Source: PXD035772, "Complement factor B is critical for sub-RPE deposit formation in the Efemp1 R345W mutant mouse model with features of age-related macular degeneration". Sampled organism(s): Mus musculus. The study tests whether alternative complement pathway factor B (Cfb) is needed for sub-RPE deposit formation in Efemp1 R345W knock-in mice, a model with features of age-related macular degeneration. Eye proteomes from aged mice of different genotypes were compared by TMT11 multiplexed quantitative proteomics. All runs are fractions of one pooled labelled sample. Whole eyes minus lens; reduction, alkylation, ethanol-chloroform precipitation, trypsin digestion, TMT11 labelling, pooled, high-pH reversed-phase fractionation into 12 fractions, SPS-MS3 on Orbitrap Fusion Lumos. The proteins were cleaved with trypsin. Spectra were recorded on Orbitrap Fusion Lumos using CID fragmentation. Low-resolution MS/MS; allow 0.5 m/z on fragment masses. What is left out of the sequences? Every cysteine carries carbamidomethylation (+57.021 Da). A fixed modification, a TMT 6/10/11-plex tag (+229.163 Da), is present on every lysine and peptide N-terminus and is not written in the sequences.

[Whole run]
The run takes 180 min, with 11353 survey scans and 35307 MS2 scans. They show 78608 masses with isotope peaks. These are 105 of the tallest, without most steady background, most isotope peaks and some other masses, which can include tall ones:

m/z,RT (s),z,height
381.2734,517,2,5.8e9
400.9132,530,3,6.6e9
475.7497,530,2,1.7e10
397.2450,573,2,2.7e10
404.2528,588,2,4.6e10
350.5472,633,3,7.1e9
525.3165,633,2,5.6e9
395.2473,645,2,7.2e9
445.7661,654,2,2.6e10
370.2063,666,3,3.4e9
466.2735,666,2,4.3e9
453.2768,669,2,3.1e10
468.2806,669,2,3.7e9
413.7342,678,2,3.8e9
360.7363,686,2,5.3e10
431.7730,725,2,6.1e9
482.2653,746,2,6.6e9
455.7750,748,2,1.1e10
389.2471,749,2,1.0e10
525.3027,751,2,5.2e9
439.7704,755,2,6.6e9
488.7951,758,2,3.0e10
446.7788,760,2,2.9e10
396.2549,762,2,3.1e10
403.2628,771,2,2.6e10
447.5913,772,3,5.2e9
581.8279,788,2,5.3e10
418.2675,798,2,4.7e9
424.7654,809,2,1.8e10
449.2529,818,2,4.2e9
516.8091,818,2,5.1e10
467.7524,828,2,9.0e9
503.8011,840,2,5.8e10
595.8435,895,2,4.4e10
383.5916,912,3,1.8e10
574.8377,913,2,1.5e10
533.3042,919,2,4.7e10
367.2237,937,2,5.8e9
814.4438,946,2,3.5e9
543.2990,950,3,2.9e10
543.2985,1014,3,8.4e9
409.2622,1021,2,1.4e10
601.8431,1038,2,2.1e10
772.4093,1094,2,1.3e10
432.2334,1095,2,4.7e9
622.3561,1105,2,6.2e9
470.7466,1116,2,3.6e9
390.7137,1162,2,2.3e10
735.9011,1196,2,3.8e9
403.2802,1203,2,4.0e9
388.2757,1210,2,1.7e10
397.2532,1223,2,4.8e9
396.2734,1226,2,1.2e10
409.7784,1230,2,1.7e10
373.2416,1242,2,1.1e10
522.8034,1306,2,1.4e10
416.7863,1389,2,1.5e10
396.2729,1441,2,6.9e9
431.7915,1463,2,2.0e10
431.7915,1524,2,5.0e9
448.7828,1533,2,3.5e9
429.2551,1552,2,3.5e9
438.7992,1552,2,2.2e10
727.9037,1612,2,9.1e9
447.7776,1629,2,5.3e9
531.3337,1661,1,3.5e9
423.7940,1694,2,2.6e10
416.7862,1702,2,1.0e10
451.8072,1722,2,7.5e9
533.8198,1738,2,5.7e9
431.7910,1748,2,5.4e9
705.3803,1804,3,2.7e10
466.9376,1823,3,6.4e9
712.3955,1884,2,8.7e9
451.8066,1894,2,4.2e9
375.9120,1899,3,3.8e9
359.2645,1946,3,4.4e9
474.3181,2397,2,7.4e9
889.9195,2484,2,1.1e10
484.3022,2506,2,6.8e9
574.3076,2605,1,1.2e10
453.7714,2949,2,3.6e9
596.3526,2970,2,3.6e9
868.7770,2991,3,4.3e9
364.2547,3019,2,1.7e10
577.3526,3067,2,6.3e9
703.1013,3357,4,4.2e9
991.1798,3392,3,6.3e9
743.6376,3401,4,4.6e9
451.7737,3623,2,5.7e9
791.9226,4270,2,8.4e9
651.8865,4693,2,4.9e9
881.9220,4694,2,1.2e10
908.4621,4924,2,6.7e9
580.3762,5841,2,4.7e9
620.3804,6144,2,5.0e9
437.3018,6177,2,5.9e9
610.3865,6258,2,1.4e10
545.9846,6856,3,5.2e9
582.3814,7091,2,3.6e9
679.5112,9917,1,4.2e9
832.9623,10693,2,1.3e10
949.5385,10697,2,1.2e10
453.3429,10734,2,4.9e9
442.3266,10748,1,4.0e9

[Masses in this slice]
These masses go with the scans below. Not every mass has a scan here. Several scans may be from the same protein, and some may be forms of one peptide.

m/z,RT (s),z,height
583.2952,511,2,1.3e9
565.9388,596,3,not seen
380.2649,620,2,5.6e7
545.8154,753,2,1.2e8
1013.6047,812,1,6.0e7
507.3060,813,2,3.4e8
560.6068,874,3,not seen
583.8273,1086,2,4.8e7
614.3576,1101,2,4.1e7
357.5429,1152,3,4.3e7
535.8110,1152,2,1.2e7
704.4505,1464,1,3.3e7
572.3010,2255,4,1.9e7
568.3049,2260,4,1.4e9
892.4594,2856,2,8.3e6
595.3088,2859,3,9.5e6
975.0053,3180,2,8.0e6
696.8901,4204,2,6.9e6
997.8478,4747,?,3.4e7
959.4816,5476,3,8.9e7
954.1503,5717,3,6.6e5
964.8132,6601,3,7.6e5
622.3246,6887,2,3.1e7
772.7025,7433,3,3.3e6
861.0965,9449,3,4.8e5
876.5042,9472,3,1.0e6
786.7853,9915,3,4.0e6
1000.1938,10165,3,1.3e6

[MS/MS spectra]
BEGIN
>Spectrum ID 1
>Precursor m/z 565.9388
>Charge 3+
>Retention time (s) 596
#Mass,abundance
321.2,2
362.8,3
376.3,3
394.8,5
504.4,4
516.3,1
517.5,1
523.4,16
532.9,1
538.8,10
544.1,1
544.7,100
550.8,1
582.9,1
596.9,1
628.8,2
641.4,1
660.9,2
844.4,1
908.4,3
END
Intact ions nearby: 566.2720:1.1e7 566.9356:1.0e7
Peak identities: y1 +K 376.3, y2 +Q 504.4, y4 2+ +M(ox)H 394.8, b5 908.4
Best match: QCM(ox)QDM(ox)HQK
Conf.: very likely, 90%
Source protein: Phosducin (Pdc, Q9QW08)

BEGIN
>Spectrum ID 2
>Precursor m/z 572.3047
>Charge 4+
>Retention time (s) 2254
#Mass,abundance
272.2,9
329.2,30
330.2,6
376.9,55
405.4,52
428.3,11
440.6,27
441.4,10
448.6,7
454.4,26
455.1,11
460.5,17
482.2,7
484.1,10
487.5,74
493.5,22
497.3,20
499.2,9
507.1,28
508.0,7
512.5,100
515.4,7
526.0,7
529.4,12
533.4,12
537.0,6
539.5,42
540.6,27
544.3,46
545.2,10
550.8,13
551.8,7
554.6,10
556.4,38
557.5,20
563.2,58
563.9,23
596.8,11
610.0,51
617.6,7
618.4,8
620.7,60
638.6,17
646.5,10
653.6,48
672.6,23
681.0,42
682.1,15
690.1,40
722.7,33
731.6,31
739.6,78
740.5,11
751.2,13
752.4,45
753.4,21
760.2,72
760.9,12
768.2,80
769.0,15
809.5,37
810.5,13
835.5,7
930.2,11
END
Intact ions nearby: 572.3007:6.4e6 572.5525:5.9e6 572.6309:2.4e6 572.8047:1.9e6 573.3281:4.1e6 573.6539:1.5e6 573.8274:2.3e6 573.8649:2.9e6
Peak identities: y2 +PR 272.2, y3 +G 329.2, y4 +V 428.3, y5 +A 499.2, y6 +G 556.4, y8 +PV 752.4, y9 +G 809.5, y9 2+ 405.4, b6 2+ 440.6, b7 2+ +P(ox) 497.3, b8 2+ +G 526.0, b11 2+ +P(ox)AG 646.5, b12 2+ +S 690.1, b12 3+ 460.5, b13 2+ +V 739.6, b13 3+ 493.5, b14 3+ +G 512.5, b18 2+ 930.2, b18 3+ 620.7, b19 3+ +V 653.6, b20 3+ +G 672.6, y5-NH3 482.2, b14 2+ or y17 2+ 768.2, y8 iso1 753.4, y9 iso1 810.5
Best match: HGNRGEP(ox)GP(ox)AGSVGPVGAVGPR
Conf.: toss-up, 55%
Alternatives: HGNRGEP(ox)GPAGSVGP(ox)VGAVGPR, long shot, 10%
Source protein: Collagen alpha-2(I) chain (Col1a2, Q01149), if the peptide is right

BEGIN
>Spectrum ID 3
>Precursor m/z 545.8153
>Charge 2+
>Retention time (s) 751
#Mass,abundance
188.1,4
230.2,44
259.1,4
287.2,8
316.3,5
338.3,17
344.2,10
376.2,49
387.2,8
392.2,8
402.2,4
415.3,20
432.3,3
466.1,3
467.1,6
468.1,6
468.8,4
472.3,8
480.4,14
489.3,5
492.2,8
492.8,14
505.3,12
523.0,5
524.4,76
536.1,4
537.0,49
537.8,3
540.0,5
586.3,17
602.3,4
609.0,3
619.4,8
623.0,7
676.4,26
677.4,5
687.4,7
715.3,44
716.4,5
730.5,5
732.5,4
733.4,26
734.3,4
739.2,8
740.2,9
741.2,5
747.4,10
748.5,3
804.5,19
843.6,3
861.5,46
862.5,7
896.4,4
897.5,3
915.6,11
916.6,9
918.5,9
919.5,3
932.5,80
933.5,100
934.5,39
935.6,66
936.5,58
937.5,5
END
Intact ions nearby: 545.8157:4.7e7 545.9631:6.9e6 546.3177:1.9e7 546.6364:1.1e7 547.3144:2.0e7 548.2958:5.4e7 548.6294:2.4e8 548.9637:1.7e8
Peak identities: y1 +K 376.2, y2 +E 505.3, y3 +N 619.4, y4 +G 676.4, y5 +A 747.4, y6 +G 804.5, b1 +G 287.2, b2 +G 344.2, b3 +A 415.3, b4 +G 472.3, b5 +N 586.3, b6 +E 715.3, y3-NH3 602.3, a1 259.1, a2 316.3, a3 387.2, a6 687.4, p-H2O 2+ 537.0, y4 iso1 677.4, b6 iso1 716.4, y5 iso1 748.5
Best match: GGAGNEK
Conf.: near certain, 99%
Source protein: Probable ATP-dependent RNA helicase DDX46 (Ddx46, Q569Z5)

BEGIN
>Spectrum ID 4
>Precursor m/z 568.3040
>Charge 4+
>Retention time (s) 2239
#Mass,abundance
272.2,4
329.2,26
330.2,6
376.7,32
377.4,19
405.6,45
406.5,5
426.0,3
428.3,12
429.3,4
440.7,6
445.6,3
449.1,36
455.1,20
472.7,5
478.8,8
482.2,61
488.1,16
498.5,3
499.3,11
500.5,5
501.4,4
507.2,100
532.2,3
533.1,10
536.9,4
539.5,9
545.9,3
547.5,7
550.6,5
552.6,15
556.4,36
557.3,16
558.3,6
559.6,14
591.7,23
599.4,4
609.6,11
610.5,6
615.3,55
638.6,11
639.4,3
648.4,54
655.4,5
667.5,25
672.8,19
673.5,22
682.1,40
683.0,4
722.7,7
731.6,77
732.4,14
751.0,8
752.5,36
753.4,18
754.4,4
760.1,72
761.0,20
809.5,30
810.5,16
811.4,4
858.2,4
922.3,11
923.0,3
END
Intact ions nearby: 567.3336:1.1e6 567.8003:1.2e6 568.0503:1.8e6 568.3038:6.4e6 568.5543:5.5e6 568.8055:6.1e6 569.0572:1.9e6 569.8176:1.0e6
Peak identities: y2 +PR 272.2, y3 +G 329.2, y4 +V 428.3, y5 +A 499.3, y6 +G 556.4, y7 +V 655.4, y8 +P 752.5, y9 +G 809.5, y9 2+ 405.6, y11 2+ +SV 498.5, b6 2+ 440.7, b11 2+ 638.6, b12 2+ +S 682.1, b13 2+ +V 731.6, b14 2+ +G 760.1, b14 3+ 507.2, b17 3+ +PVG 591.7, b18 2+ +A 922.3, b18 3+ 615.3, b19 3+ +V 648.4, b12-H2O 2+ 672.8, b14-H2O 2+ 751.0, b12 3+ or y10 2+ 455.1, b15 3+ or y6-NH3 539.5, y4 iso1 429.3, y5 iso1 500.5, y6 iso1 557.3, y8 iso1 753.4, y9 iso1 810.5
Best match: HGNRGEP(ox)GPAGSVGPVGAVGPR
Conf.: likely, 70%
Source protein: Collagen alpha-2(I) chain (Col1a2, Q01149), if the peptide is right

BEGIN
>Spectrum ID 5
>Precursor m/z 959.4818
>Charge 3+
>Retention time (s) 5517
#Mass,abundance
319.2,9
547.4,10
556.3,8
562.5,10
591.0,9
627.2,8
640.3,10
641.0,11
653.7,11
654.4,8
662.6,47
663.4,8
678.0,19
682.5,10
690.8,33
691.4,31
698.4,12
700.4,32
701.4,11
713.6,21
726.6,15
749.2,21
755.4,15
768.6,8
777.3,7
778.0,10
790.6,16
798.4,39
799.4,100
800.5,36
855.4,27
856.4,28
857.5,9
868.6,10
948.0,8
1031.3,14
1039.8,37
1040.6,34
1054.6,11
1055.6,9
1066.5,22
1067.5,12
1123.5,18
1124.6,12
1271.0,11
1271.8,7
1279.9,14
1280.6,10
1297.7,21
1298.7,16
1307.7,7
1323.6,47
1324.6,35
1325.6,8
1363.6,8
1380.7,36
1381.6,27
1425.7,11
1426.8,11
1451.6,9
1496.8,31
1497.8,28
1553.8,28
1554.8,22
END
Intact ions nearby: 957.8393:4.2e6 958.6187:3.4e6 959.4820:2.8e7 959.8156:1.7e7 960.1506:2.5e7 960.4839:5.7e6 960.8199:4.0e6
Peak identities: y3 +GSR 319.2, y7 701.4, y8 +P 798.4, y9 +G 855.4, y11 +PN 1066.5, y12 +G 1123.5, y12 2+ 562.5, y14 +P(ox)S 1323.6, y14 2+ 662.6, y15 +G 1380.7, y15 2+ 690.8, y16 +A 1451.6, y16 2+ 726.6, y18 2+ +GA 790.6, b5 700.4, b6 +V 799.4, b7 +G 856.4, b9 +PT 1054.6, b12 +GSV 1297.7, b13 2+ +G 678.0, b14 +A 1425.7, b14 2+ 713.6, b15 +A 1496.8, b15 2+ 749.2, b16 +G 1553.8, b16 2+ 777.3, b27 2+ 1279.9, y15-NH3 1363.6, b16-H2O 2+ 768.6, b18-H2O 2+ 868.6, y24 2+ or b22 2+ 1039.8, b6 iso1 800.5, b7 iso1 857.5, b9 iso1 1055.6, y11 iso1 1067.5, y12 iso1 1124.6, b12 iso1 1298.7, y14 iso1 1324.6, y15 iso1 1381.6, b14 iso1 1426.8, b15 iso1 1497.8, b16 iso1 1554.8
Best match: GENGIVGPTGSVGAAGP(ox)SGPNGPP(ox)GP(ox)VGSR
Conf.: long shot, 35%
Source protein: Collagen alpha-2(I) chain (Col1a2, Q01149), if the peptide is right

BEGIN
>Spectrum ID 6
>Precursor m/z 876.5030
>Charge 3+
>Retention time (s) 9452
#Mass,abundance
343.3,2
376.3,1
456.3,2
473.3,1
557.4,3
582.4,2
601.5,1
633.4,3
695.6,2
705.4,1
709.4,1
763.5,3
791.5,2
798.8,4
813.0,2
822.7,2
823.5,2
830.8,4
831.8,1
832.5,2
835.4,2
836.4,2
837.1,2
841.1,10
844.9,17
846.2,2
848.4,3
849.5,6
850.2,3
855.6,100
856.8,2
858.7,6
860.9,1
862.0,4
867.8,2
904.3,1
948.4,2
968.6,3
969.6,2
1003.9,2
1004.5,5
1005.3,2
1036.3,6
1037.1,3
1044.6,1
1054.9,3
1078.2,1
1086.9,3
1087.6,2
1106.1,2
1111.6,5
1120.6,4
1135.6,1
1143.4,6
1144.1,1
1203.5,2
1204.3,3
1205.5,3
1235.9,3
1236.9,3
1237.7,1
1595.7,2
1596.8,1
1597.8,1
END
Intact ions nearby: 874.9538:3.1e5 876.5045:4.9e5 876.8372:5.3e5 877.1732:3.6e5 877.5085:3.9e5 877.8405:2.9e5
Peak identities: y12 2+ 830.8, y16 2+ 1036.3, y18 2+ +IT 1143.4, b1 +I 343.3, b3 +IT 557.4, b7 968.6, y7-NH3 1087.6, b16-H2O 2+ 1005.3, b7 iso1 969.6
Best match: IITPNTVPM(ox)LTPRPYSQPK
Conf.: very likely, 90%
Source protein: LIM and calponin homology domains-containing protein 1 (Limch1, Q3UH68)

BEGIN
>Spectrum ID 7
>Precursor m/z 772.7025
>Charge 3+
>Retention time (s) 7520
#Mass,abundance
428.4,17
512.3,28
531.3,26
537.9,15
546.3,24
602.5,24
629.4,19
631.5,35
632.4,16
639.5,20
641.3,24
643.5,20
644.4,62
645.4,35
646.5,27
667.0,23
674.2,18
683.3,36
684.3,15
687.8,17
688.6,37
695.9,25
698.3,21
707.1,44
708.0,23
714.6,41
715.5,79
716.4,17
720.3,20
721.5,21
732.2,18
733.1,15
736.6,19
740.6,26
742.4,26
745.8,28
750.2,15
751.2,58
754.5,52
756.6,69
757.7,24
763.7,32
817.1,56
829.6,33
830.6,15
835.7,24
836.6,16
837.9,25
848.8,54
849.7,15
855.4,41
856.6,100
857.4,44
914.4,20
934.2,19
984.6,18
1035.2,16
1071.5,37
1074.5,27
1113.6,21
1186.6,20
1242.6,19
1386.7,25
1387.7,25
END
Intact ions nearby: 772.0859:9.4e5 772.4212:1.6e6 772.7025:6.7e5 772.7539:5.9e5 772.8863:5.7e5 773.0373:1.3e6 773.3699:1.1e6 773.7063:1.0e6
Peak identities: y4 512.3, y5 +E 641.3, y6 +L 754.5, y7 +C 914.4, y8 +C 1074.5, y8 2+ 537.9, y9 2+ +E 602.5, y10 2+ +E 667.0, b3 +PFG 531.3, b5 +PQ 756.6, b6 +V 855.4, b7 +E 984.6, b8 +E 1113.6, b9 +E 1242.6, b16 2+ 1071.5, b12-H2O 2+ 829.6, b5 iso1 757.7
Best match: PFGPQVEEECCLETHVR
Conf.: near certain, 99%
Source protein: Protein-arginine deiminase type-2 (Padi2, Q08642)

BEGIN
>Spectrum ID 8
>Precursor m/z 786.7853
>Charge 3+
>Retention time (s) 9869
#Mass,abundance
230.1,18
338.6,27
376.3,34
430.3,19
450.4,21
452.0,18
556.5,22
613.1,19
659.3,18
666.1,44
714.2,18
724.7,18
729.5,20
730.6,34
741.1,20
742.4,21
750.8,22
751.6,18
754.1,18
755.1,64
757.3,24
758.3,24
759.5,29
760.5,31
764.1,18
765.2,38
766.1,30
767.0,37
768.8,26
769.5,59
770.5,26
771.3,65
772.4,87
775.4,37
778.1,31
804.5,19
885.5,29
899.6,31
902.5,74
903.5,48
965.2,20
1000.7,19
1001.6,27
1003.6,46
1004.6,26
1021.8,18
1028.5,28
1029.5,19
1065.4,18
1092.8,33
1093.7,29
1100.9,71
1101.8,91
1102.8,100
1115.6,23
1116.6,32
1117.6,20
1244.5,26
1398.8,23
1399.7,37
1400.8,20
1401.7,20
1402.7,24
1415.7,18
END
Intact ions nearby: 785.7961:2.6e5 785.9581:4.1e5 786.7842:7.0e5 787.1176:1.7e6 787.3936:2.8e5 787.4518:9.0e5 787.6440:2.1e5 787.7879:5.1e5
Peak identities: y1 +K 376.3, y4 2+ +GSR 338.6, y6 +PE 902.5, y6 2+ 452.0, y7 +T 1003.6, y8 +L 1116.6, y10 2+ +TL 666.1, y11 2+ +E 730.6, y15 2+ 965.2, y16 2+ +L 1021.8, b2 +SL 430.3, b6 899.6, b6 2+ 450.4, b7 +E 1028.5, y4-NH3 659.3, y6-NH3 885.5, b8-H2O 2+ 556.5, y6 iso1 903.5, y7 iso1 1004.6, b7 iso1 1029.5, y8 iso1 1117.6
Best match: SLNNQIETLLTPEGSRK
Conf.: near certain, 99%
Source protein: Collagen alpha-2(I) chain (Col1a2, Q01149)

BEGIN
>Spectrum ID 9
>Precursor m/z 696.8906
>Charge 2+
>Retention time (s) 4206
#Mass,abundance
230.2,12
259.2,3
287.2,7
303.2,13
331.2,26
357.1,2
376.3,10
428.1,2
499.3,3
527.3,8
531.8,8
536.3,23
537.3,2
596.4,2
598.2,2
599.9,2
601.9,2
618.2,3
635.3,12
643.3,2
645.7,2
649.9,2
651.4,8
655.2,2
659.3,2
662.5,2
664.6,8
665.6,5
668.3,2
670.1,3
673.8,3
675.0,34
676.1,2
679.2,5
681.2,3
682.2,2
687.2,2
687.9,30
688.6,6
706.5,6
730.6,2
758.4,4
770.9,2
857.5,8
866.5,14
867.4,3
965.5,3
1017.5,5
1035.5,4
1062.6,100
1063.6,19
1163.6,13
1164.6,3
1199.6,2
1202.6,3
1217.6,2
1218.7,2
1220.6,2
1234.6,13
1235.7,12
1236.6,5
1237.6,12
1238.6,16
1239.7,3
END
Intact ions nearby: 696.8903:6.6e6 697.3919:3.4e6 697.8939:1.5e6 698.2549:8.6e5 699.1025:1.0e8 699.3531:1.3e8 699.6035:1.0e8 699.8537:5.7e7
Peak identities: y1 +K 376.3, y2 +C 536.3, y3 +V 635.3, y4 +A 706.5, y5 +C 866.5, y6 +V 965.5, y7 +P 1062.6, y7 2+ 531.8, b1 +T 331.2, b2 +P 428.1, b3 +V 527.3, b5 +CA 758.4, b6 +V 857.5, b7 +C 1017.5, a1 303.2, a3 499.3, p-H2O 2+ 687.9, y2 iso1 537.3, y5 iso1 867.4, y7 iso1 1063.6
Best match: TPVCAVCK
Conf.: near certain, 99%
Source protein: Tensin-2 (Tns2, Q8CGB6)

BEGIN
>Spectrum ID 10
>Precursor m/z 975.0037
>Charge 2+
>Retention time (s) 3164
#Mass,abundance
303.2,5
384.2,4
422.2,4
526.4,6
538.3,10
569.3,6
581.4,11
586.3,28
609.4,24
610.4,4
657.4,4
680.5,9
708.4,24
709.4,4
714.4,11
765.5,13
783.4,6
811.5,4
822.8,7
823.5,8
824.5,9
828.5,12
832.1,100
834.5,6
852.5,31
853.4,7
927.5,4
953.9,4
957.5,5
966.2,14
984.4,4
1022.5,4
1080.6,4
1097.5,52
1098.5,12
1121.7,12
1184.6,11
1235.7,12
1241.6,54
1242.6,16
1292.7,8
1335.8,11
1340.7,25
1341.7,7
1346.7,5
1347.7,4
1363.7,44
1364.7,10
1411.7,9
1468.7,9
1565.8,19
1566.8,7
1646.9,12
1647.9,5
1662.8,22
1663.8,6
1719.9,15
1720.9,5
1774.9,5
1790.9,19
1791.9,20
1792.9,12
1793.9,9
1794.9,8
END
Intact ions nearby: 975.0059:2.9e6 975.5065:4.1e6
Peak identities: y3 +AGR 303.2, y6 +PGE 586.3, y7 +A 657.4, y8 +G 714.4, y9 +N 828.5, y10 +V 927.5, y11 +G 984.4, y12 +P(ox) 1097.5, y13 +S 1184.6, y14 +G 1241.6, y15 +V 1340.7, y16 +A 1411.7, y17 +G 1468.7, y18 +P 1565.8, y18 2+ 783.4, y19 +P 1662.8, y19 2+ 832.1, b2 +GP 384.2, b4 +PG 538.3, b5 +A 609.4, b6 +V 708.4, b7 +G 765.5, b8 +S 852.5, b10 +P(ox)G 1022.5, b11 +V 1121.7, b12 +N 1235.7, b13 +G 1292.7, b14 +A 1363.7, b17 +PGE 1646.9, b19 +AG 1774.9, y6-NH3 569.3, y9-NH3 811.5, y12-NH3 1080.6, b8-H2O 834.5, b14-NH3 1346.7, a5 581.4, a6 680.5, a8 824.5, a14 1335.8, p-H2O 2+ 966.2, b5 iso1 610.4, b6 iso1 709.4, b8 iso1 853.4, y12 iso1 1098.5, y14 iso1 1242.6, y15 iso1 1341.7, b14-NH3 iso1 1347.7, b14 iso1 1364.7, y18 iso1 1566.8, b17 iso1 1647.9, y19 iso1 1663.8
Best match: GPPGAVGSP(ox)GVNGAPGEAGR
Conf.: very likely, 90%
Source protein: Collagen alpha-2(I) chain (Col1a2, Q01149)

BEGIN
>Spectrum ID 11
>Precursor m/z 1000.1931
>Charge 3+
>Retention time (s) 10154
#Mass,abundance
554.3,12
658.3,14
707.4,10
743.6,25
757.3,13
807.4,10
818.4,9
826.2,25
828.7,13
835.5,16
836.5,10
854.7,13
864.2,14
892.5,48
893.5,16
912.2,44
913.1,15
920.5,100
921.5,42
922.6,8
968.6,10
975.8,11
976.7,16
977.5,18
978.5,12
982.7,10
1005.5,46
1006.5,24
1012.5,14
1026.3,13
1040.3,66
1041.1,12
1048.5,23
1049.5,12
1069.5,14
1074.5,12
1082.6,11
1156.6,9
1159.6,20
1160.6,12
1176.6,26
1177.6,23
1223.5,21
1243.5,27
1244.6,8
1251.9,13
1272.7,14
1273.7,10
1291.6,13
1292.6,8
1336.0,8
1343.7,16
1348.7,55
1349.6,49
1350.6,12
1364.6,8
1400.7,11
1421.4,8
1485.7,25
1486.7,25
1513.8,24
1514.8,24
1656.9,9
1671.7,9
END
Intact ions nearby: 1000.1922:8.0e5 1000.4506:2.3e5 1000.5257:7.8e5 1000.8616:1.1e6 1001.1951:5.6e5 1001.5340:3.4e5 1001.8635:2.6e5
Peak identities: y6 554.3, y9 +GPV 807.4, y10 +P(ox) 920.5, y12 +GA 1048.5, y13 +Q 1176.6, y14 +D 1291.6, y15 +G 1348.7, y16 +H 1485.7, y16 2+ 743.6, y18 2+ +GL 828.7, y19 2+ +A 864.2, y24 2+ 1082.6, b5 707.4, b6 +Q 835.5, b7 +G 892.5, b8 +L 1005.5, b10 +PG 1159.6, b11 +L 1272.7, b12 +A 1343.7, b13 +G 1400.7, b14 +L 1513.8, b15 2+ +H 826.2, b16 2+ +G 854.7, b17 2+ +D 912.2, b20 2+ +QGA 1040.3, b25 2+ 1251.9, b27 2+ +PA 1336.0, b6-NH3 818.4, a8 977.5, b6 iso1 836.5, b7 iso1 893.5, y10 iso1 921.5, b8 iso1 1006.5, y12 iso1 1049.5, b10 iso1 1160.6, y13 iso1 1177.6, b11 iso1 1273.7, y14 iso1 1292.6, y15 iso1 1349.6, y16 iso1 1486.7, b14 iso1 1514.8
Best match: GYSGLQGLPGLAGLHGDQGAP(ox)GPVGPAGPR
Conf.: likely, 75%
Source protein: Collagen alpha-2(I) chain (Col1a2, Q01149), if the peptide is right

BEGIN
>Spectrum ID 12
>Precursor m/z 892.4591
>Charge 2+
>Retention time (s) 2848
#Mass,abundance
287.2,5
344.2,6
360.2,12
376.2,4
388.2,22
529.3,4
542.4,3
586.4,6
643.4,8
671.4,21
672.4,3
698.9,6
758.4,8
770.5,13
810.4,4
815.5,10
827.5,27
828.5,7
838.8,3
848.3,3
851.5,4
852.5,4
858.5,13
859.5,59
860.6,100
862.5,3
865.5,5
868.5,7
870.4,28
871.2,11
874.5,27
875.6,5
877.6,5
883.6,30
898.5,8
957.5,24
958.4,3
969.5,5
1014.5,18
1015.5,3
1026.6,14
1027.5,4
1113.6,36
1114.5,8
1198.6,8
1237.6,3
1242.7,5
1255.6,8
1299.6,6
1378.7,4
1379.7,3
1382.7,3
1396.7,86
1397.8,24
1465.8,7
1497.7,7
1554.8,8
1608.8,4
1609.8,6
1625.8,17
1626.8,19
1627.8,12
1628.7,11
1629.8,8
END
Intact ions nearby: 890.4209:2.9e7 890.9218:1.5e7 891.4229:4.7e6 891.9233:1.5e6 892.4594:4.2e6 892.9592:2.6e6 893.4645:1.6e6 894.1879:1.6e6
Peak identities: y5 529.3, y6 +G 586.4, y8 +PS 770.5, y9 +G 827.5, y10 +A 898.5, y11 +A 969.5, y12 +G 1026.6, y13 +S 1113.6, y14 +E 1242.7, y15 +G 1299.6, y16 +P 1396.7, y16 2+ 698.9, y17 +T 1497.7, b1 +G 287.2, b2 +T 388.2, b4 +PG 542.4, b5 +E 671.4, b6 +S 758.4, b7 +G 815.5, b9 +AA 957.5, b10 +G 1014.5, b12 +PS 1198.6, b13 +G 1255.6, b15 +PI 1465.8, b17 +GS 1609.8, y9-NH3 810.4, y16-H2O 1378.7, b8-H2O 868.5, b13-H2O 1237.6, a2 360.2, a5 643.4, a8 858.5, p-H2O 2+ 883.6, b5 iso1 672.4, y9 iso1 828.5, b9 iso1 958.4, b10 iso1 1015.5, y12 iso1 1027.5, y13 iso1 1114.5, y16 iso1 1397.8
Best match: GTPGESGAAGPSGPIGSR
Conf.: near certain, 99%
Source protein: Collagen alpha-2(I) chain (Col1a2, Q01149)

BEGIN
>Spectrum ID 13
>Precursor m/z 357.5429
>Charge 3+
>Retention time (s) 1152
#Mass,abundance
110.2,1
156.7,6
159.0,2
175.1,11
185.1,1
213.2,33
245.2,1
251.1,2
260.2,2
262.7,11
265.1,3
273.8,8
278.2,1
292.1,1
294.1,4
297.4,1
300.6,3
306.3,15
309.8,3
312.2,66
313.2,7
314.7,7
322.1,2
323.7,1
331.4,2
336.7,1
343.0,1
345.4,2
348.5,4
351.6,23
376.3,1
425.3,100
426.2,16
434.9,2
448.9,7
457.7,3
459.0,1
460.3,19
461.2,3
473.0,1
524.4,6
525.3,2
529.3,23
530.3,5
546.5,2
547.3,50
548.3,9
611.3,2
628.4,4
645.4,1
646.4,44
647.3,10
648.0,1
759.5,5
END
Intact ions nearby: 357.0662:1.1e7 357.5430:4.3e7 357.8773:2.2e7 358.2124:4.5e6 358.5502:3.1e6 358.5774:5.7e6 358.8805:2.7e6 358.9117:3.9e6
Peak identities: y1 +R 175.1, y2 +H 312.2, y2 2+ 156.7, y3 +I 425.3, y3 2+ 213.2, y4 +V 524.4, y4 2+ 262.7, y5 +S 611.3, y5 2+ 306.3, b2 +TE 460.3, b3 +S 547.3, b4 +V 646.4, b5 +I 759.5, b6 2+ +H 448.9, y2-H2O 294.1, b3-H2O 529.3, b4-H2O 628.4, b4-H2O 2+ 314.7, p-H2O 3+ 351.6, y3 iso1 426.2, b2 iso1 461.2, y4 iso1 525.3, b3-H2O iso1 530.3, b3 iso1 548.3, b4 iso1 647.3
Best match: TESVIHR
Conf.: near certain, 99%
Source protein: Pigment epithelium-derived factor (Serpinf1, P97298)

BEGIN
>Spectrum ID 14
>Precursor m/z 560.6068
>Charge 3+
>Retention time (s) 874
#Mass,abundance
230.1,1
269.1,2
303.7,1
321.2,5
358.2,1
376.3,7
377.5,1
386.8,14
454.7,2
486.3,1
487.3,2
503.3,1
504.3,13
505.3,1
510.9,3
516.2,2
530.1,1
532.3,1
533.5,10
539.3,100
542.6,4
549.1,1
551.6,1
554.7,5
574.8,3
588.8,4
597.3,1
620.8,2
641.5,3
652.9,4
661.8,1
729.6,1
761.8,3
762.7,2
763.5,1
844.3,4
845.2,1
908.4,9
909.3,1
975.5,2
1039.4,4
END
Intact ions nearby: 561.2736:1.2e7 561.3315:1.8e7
Against scan 1, this peptide measures about 16.00 Da lighter. Shared peaks include scan 1's b5, y1 and y2. Moved by the same mass, divided by the ion's charge: that scan's y4 2+ to 386.8.
Peak identities: y1 +K 376.3, y2 +Q 504.3, y3 +H 641.5, y3 2+ 321.2, y4 2+ +M 386.8, b5 908.4, b6 +M 1039.4, b7 2+ +H 588.8, p-H2O 3+ 554.7, y2 iso1 505.3, b5 iso1 909.3
Best match: QCM(ox)QDMHQK
Conf.: near certain, 99%
Source protein: Phosducin (Pdc, Q9QW08)

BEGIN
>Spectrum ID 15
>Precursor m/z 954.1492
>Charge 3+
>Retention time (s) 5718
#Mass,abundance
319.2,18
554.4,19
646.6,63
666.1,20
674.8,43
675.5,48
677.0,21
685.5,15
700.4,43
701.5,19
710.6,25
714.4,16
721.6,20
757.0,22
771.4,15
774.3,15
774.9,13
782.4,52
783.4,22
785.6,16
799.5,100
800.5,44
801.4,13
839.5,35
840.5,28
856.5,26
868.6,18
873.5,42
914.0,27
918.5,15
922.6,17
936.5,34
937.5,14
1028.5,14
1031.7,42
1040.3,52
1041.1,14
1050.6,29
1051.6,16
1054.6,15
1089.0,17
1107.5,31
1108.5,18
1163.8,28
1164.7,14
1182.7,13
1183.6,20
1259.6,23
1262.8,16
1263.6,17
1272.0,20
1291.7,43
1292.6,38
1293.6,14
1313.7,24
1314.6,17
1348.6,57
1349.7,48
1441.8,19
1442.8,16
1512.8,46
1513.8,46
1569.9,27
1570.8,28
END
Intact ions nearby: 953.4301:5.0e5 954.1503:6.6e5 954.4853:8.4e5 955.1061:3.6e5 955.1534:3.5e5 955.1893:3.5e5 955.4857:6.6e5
Peak identities: y3 +GSR 319.2, y7 685.5, y8 +P 782.4, y9 +G 839.5, y11 +PN 1050.6, y12 +G 1107.5, y14 +PS 1291.7, y14 2+ 646.6, y15 +G 1348.6, y15 2+ 674.8, y16 2+ +A 710.6, y18 2+ +GA 774.3, y24 2+ 1031.7, b5 700.4, b6 +V 799.5, b7 +G 856.5, b12 1313.7, b14 +GA 1441.8, b15 +A 1512.8, b15 2+ 757.0, b16 +G 1569.9, b16 2+ 785.6, b22 2+ 1040.3, b23 2+ +P 1089.0, b27 2+ 1272.0, y10-NH3 936.5, y15-H2O 2+ 666.1, b18-H2O 2+ 868.6, b27-H2O 2+ 1262.8, y12 2+ or y6-H2O 554.4, b5 iso1 701.5, y8 iso1 783.4, b6 iso1 800.5, y10-NH3 iso1 937.5, y11 iso1 1051.6, y12 iso1 1108.5, y14 iso1 1292.6, b12 iso1 1314.6, y15 iso1 1349.7, b14 iso1 1442.8, b15 iso1 1513.8, b16 iso1 1570.8
Best match: GENGIVGP(ox)TGSVGAAGPSGPNGPP(ox)GPVGSR
Conf.: long shot, 30%
Source protein: Collagen alpha-2(I) chain (Col1a2, Q01149), if the peptide is right

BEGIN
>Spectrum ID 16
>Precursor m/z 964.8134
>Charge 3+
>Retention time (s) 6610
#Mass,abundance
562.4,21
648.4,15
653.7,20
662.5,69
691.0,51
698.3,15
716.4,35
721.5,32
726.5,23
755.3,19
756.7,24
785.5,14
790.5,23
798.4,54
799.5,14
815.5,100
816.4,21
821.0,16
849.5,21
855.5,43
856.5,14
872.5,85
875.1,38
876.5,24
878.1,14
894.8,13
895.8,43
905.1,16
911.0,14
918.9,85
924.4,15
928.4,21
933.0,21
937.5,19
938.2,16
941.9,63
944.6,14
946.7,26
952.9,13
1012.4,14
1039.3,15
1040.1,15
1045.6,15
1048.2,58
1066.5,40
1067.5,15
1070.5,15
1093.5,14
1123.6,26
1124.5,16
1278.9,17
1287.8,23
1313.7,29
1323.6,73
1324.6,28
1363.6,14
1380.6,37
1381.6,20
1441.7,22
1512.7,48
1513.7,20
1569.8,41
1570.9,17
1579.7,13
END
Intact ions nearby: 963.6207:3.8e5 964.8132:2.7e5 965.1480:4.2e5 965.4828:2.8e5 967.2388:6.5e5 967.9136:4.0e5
Peak identities: nothing assigned
Best match: none found

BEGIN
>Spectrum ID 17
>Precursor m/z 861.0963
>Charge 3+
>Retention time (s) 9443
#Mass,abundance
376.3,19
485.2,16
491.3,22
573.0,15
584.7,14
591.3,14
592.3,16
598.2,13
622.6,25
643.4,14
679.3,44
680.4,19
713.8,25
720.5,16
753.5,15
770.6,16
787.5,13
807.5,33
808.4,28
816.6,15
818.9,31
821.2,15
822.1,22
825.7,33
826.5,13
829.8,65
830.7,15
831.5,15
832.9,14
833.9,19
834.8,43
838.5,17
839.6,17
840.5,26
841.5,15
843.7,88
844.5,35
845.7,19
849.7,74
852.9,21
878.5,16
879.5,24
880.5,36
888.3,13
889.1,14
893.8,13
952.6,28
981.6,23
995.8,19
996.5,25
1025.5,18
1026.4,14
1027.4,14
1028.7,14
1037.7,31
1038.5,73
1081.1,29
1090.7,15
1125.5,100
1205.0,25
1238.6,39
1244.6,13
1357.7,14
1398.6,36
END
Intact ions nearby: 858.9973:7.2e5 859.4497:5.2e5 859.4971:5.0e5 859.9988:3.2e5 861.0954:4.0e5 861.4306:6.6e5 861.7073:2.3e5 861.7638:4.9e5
Peak identities: y4 491.3, y5 +T 592.3, y6 +S 679.3, y7 +Q 807.5, y8 +A 878.5, y9 +M(ox) 1025.5, y17 2+ 880.5, b6 879.5, b14 2+ 852.9, b15 2+ +A 888.3, b17 2+ +QS 995.8, y6 iso1 680.4, y9 iso1 1026.4
Best match: GW(kyn)ETDGPPAVLSIM(ox)AQSTSTQR
Conf.: long shot, 35%
Source protein: E3 ubiquitin-protein ligase UBR4 (Ubr4, A2AN08), if the peptide is right

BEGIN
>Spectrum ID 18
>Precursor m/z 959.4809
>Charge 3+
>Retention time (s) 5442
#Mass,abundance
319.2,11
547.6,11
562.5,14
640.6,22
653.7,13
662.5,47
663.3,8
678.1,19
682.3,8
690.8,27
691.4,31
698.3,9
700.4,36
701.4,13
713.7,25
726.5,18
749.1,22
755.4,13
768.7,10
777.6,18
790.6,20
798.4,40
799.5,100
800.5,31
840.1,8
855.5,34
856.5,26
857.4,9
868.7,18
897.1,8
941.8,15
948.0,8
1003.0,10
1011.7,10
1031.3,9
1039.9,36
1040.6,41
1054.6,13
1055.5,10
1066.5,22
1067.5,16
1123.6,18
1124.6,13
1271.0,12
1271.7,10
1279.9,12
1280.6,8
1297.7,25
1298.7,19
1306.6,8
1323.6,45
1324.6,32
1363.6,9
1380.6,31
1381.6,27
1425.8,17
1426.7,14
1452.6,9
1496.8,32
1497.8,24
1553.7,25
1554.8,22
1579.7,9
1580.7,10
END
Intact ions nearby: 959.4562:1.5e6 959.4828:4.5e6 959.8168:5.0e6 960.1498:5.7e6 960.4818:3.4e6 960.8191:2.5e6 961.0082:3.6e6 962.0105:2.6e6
Peak identities: y3 +GSR 319.2, y8 798.4, y9 +G 855.5, y11 +PN 1066.5, y12 +G 1123.6, y12 2+ 562.5, y14 +P(ox)S 1323.6, y14 2+ 662.5, y15 +G 1380.6, y15 2+ 690.8, y16 2+ +A 726.5, y18 +GA 1579.7, y18 2+ 790.6, y19 2+ +V 840.1, b5 700.4, b6 +V 799.5, b9 +GPT 1054.6, b12 +GSV 1297.7, b14 +GA 1425.8, b15 +A 1496.8, b15 2+ 749.1, b16 +G 1553.7, b16 2+ 777.6, b21 2+ 1011.7, b27 2+ 1279.9, y14-NH3 1306.6, y15-NH3 1363.6, b12-NH3 1280.6, b19-H2O 2+ 897.1, y24 2+ or b22 2+ 1039.9, b6 iso1 800.5, b9 iso1 1055.5, y11 iso1 1067.5, y12 iso1 1124.6, b12 iso1 1298.7, y14 iso1 1324.6, y15 iso1 1381.6, b14 iso1 1426.7, b15 iso1 1497.8, b16 iso1 1554.8, y18 iso1 1580.7
Best match: GENGIVGPTGSVGAAGP(ox)SGPNGPP(ox)GP(ox)VGSR
Conf.: long shot, 35%
Source protein: Collagen alpha-2(I) chain (Col1a2, Q01149), if the peptide is right

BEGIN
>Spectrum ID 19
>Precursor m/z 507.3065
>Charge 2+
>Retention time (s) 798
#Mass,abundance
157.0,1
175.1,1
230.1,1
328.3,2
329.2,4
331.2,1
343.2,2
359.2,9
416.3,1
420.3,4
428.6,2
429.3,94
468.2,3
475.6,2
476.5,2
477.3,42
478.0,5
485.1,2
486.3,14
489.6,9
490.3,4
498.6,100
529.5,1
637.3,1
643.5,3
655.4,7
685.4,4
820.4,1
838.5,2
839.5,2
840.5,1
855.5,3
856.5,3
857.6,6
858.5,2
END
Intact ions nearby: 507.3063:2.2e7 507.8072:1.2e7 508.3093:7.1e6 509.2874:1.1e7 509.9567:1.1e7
Peak identities: y1 +R 175.1, y3 +GP 329.2, y6 +GIR 655.4, y6 2+ 328.3, b1 +E 359.2, b4 +GIR 685.4, b6 2+ +GP 420.3, y4-NH3 468.2, a1 331.2, p-H2O 2+ 498.6
Best match: EGIRGPR
Conf.: very likely, 95%
Source protein: Collagen alpha-2(I) chain (Col1a2, Q01149)

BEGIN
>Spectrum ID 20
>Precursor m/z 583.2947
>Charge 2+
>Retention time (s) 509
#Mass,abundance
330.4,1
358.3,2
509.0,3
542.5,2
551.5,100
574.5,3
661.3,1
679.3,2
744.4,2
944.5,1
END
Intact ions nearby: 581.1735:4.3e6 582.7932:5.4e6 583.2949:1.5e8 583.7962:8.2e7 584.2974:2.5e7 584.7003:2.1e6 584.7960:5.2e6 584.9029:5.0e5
Peak identities: b1 +Q 358.3, b4 +M(ox)SS 679.3, a1 330.4
Best match: QM(ox)SSPQSR
Conf.: very likely, 90%
Source protein: Phosducin (Pdc, Q9QW08)

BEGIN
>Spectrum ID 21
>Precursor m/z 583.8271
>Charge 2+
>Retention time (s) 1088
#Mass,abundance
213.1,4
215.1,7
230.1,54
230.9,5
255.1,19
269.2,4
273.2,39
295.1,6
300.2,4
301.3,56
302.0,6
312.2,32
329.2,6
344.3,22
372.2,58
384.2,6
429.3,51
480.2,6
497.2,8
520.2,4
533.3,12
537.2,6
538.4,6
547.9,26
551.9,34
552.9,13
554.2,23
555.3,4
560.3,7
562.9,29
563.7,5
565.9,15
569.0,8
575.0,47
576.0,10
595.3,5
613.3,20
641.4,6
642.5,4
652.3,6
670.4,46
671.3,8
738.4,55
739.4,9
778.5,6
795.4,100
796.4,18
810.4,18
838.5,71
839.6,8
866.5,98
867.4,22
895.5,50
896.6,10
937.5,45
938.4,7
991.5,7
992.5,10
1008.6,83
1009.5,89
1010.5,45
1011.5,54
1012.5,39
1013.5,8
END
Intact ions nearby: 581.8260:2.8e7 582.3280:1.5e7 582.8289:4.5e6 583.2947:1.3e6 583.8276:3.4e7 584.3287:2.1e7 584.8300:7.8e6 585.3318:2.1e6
Peak identities: y3 +GPR 329.2, y5 +PA 497.2, y6 +G 554.2, y7 +S 641.4, y8 +P 738.4, y9 +G 795.4, y10 +A 866.5, b1 +A 301.3, b2 +A 372.2, b3 +G 429.3, b5 +PS 613.3, b6 +G 670.4, b8 +PA 838.5, b9 +G 895.5, b10 +P 992.5, y2-NH3 255.1, y6-NH3 537.2, b5-H2O 595.3, b6-H2O 652.3, a1 273.2, a2 344.3, p-H2O 2+ 575.0, y6 iso1 555.3, b6 iso1 671.3, y8 iso1 739.4, y9 iso1 796.4, b8 iso1 839.6, y10 iso1 867.4, b9 iso1 896.6
Best match: AAGPSGPAGPR
Conf.: near certain, 99%
Source protein: Collagen alpha-2(I) chain (Col1a2, Q01149)

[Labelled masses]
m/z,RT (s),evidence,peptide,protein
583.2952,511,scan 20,QM(ox)SSPQSR,Pdc
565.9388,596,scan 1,QCM(ox)QDM(ox)HQK,Pdc
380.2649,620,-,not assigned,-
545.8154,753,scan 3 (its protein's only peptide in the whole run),GGAGNEK,Ddx46 (rests on one peptide)
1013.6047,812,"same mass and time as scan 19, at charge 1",EGIRGPR,Col1a2
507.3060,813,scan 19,EGIRGPR,Col1a2
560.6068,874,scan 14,QCM(ox)QDMHQK,Pdc
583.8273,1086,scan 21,AAGPSGPAGPR,Col1a2
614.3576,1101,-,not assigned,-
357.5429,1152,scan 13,TESVIHR,Serpinf1
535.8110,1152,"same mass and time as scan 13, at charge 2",TESVIHR,Serpinf1
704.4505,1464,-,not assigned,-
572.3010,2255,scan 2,HGNRGEP(ox)GP(ox)AGSVGPVGAVGPR (uncertain),"Col1a2, if the peptide is right"
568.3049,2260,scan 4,HGNRGEP(ox)GPAGSVGPVGAVGPR (uncertain),"Col1a2, if the peptide is right"
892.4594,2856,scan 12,GTPGESGAAGPSGPIGSR,Col1a2
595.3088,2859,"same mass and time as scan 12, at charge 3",GTPGESGAAGPSGPIGSR,Col1a2
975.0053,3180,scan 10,GPPGAVGSP(ox)GVNGAPGEAGR,Col1a2
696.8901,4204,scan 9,TPVCAVCK,Tns2
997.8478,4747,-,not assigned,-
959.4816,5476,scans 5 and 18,GENGIVGPTGSVGAAGP(ox)SGPNGPP(ox)GP(ox)VGSR (only a guess),"Col1a2, if the peptide is right"
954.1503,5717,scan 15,GENGIVGP(ox)TGSVGAAGPSGPNGPP(ox)GPVGSR (only a guess),"Col1a2, if the peptide is right"
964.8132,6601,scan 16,not assigned,-
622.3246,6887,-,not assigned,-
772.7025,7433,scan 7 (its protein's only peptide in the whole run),PFGPQVEEECCLETHVR,Padi2 (rests on one peptide)
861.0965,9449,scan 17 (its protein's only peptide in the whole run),GW(kyn)ETDGPPAVLSIM(ox)AQSTSTQR (only a guess),"Ubr4, if the peptide is right (rests on one peptide)"
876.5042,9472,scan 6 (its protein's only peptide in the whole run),IITPNTVPM(ox)LTPRPYSQPK,Limch1 (rests on one peptide)
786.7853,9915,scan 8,SLNNQIETLLTPEGSRK,Col1a2
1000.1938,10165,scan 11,GYSGLQGLPGLAGLHGDQGAP(ox)GPVGPAGPR (uncertain),"Col1a2, if the peptide is right"

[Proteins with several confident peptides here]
- Scans 1, 14 and 20: 2 peptides of Phosducin (Pdc, Q9QW08). These scans cover residues 52-59 and 94-102 of its 244 residues.
- Scans 8, 10, 12, 19 and 21: 5 peptides of Collagen alpha-2(I) chain (Col1a2, Q01149). These scans cover residues 598-615, 704-714, 822-828, 913-932 and 1147-1163 of its 1372 residues. Scans 2, 4, 5, 11, 15 and 18 may belong here too.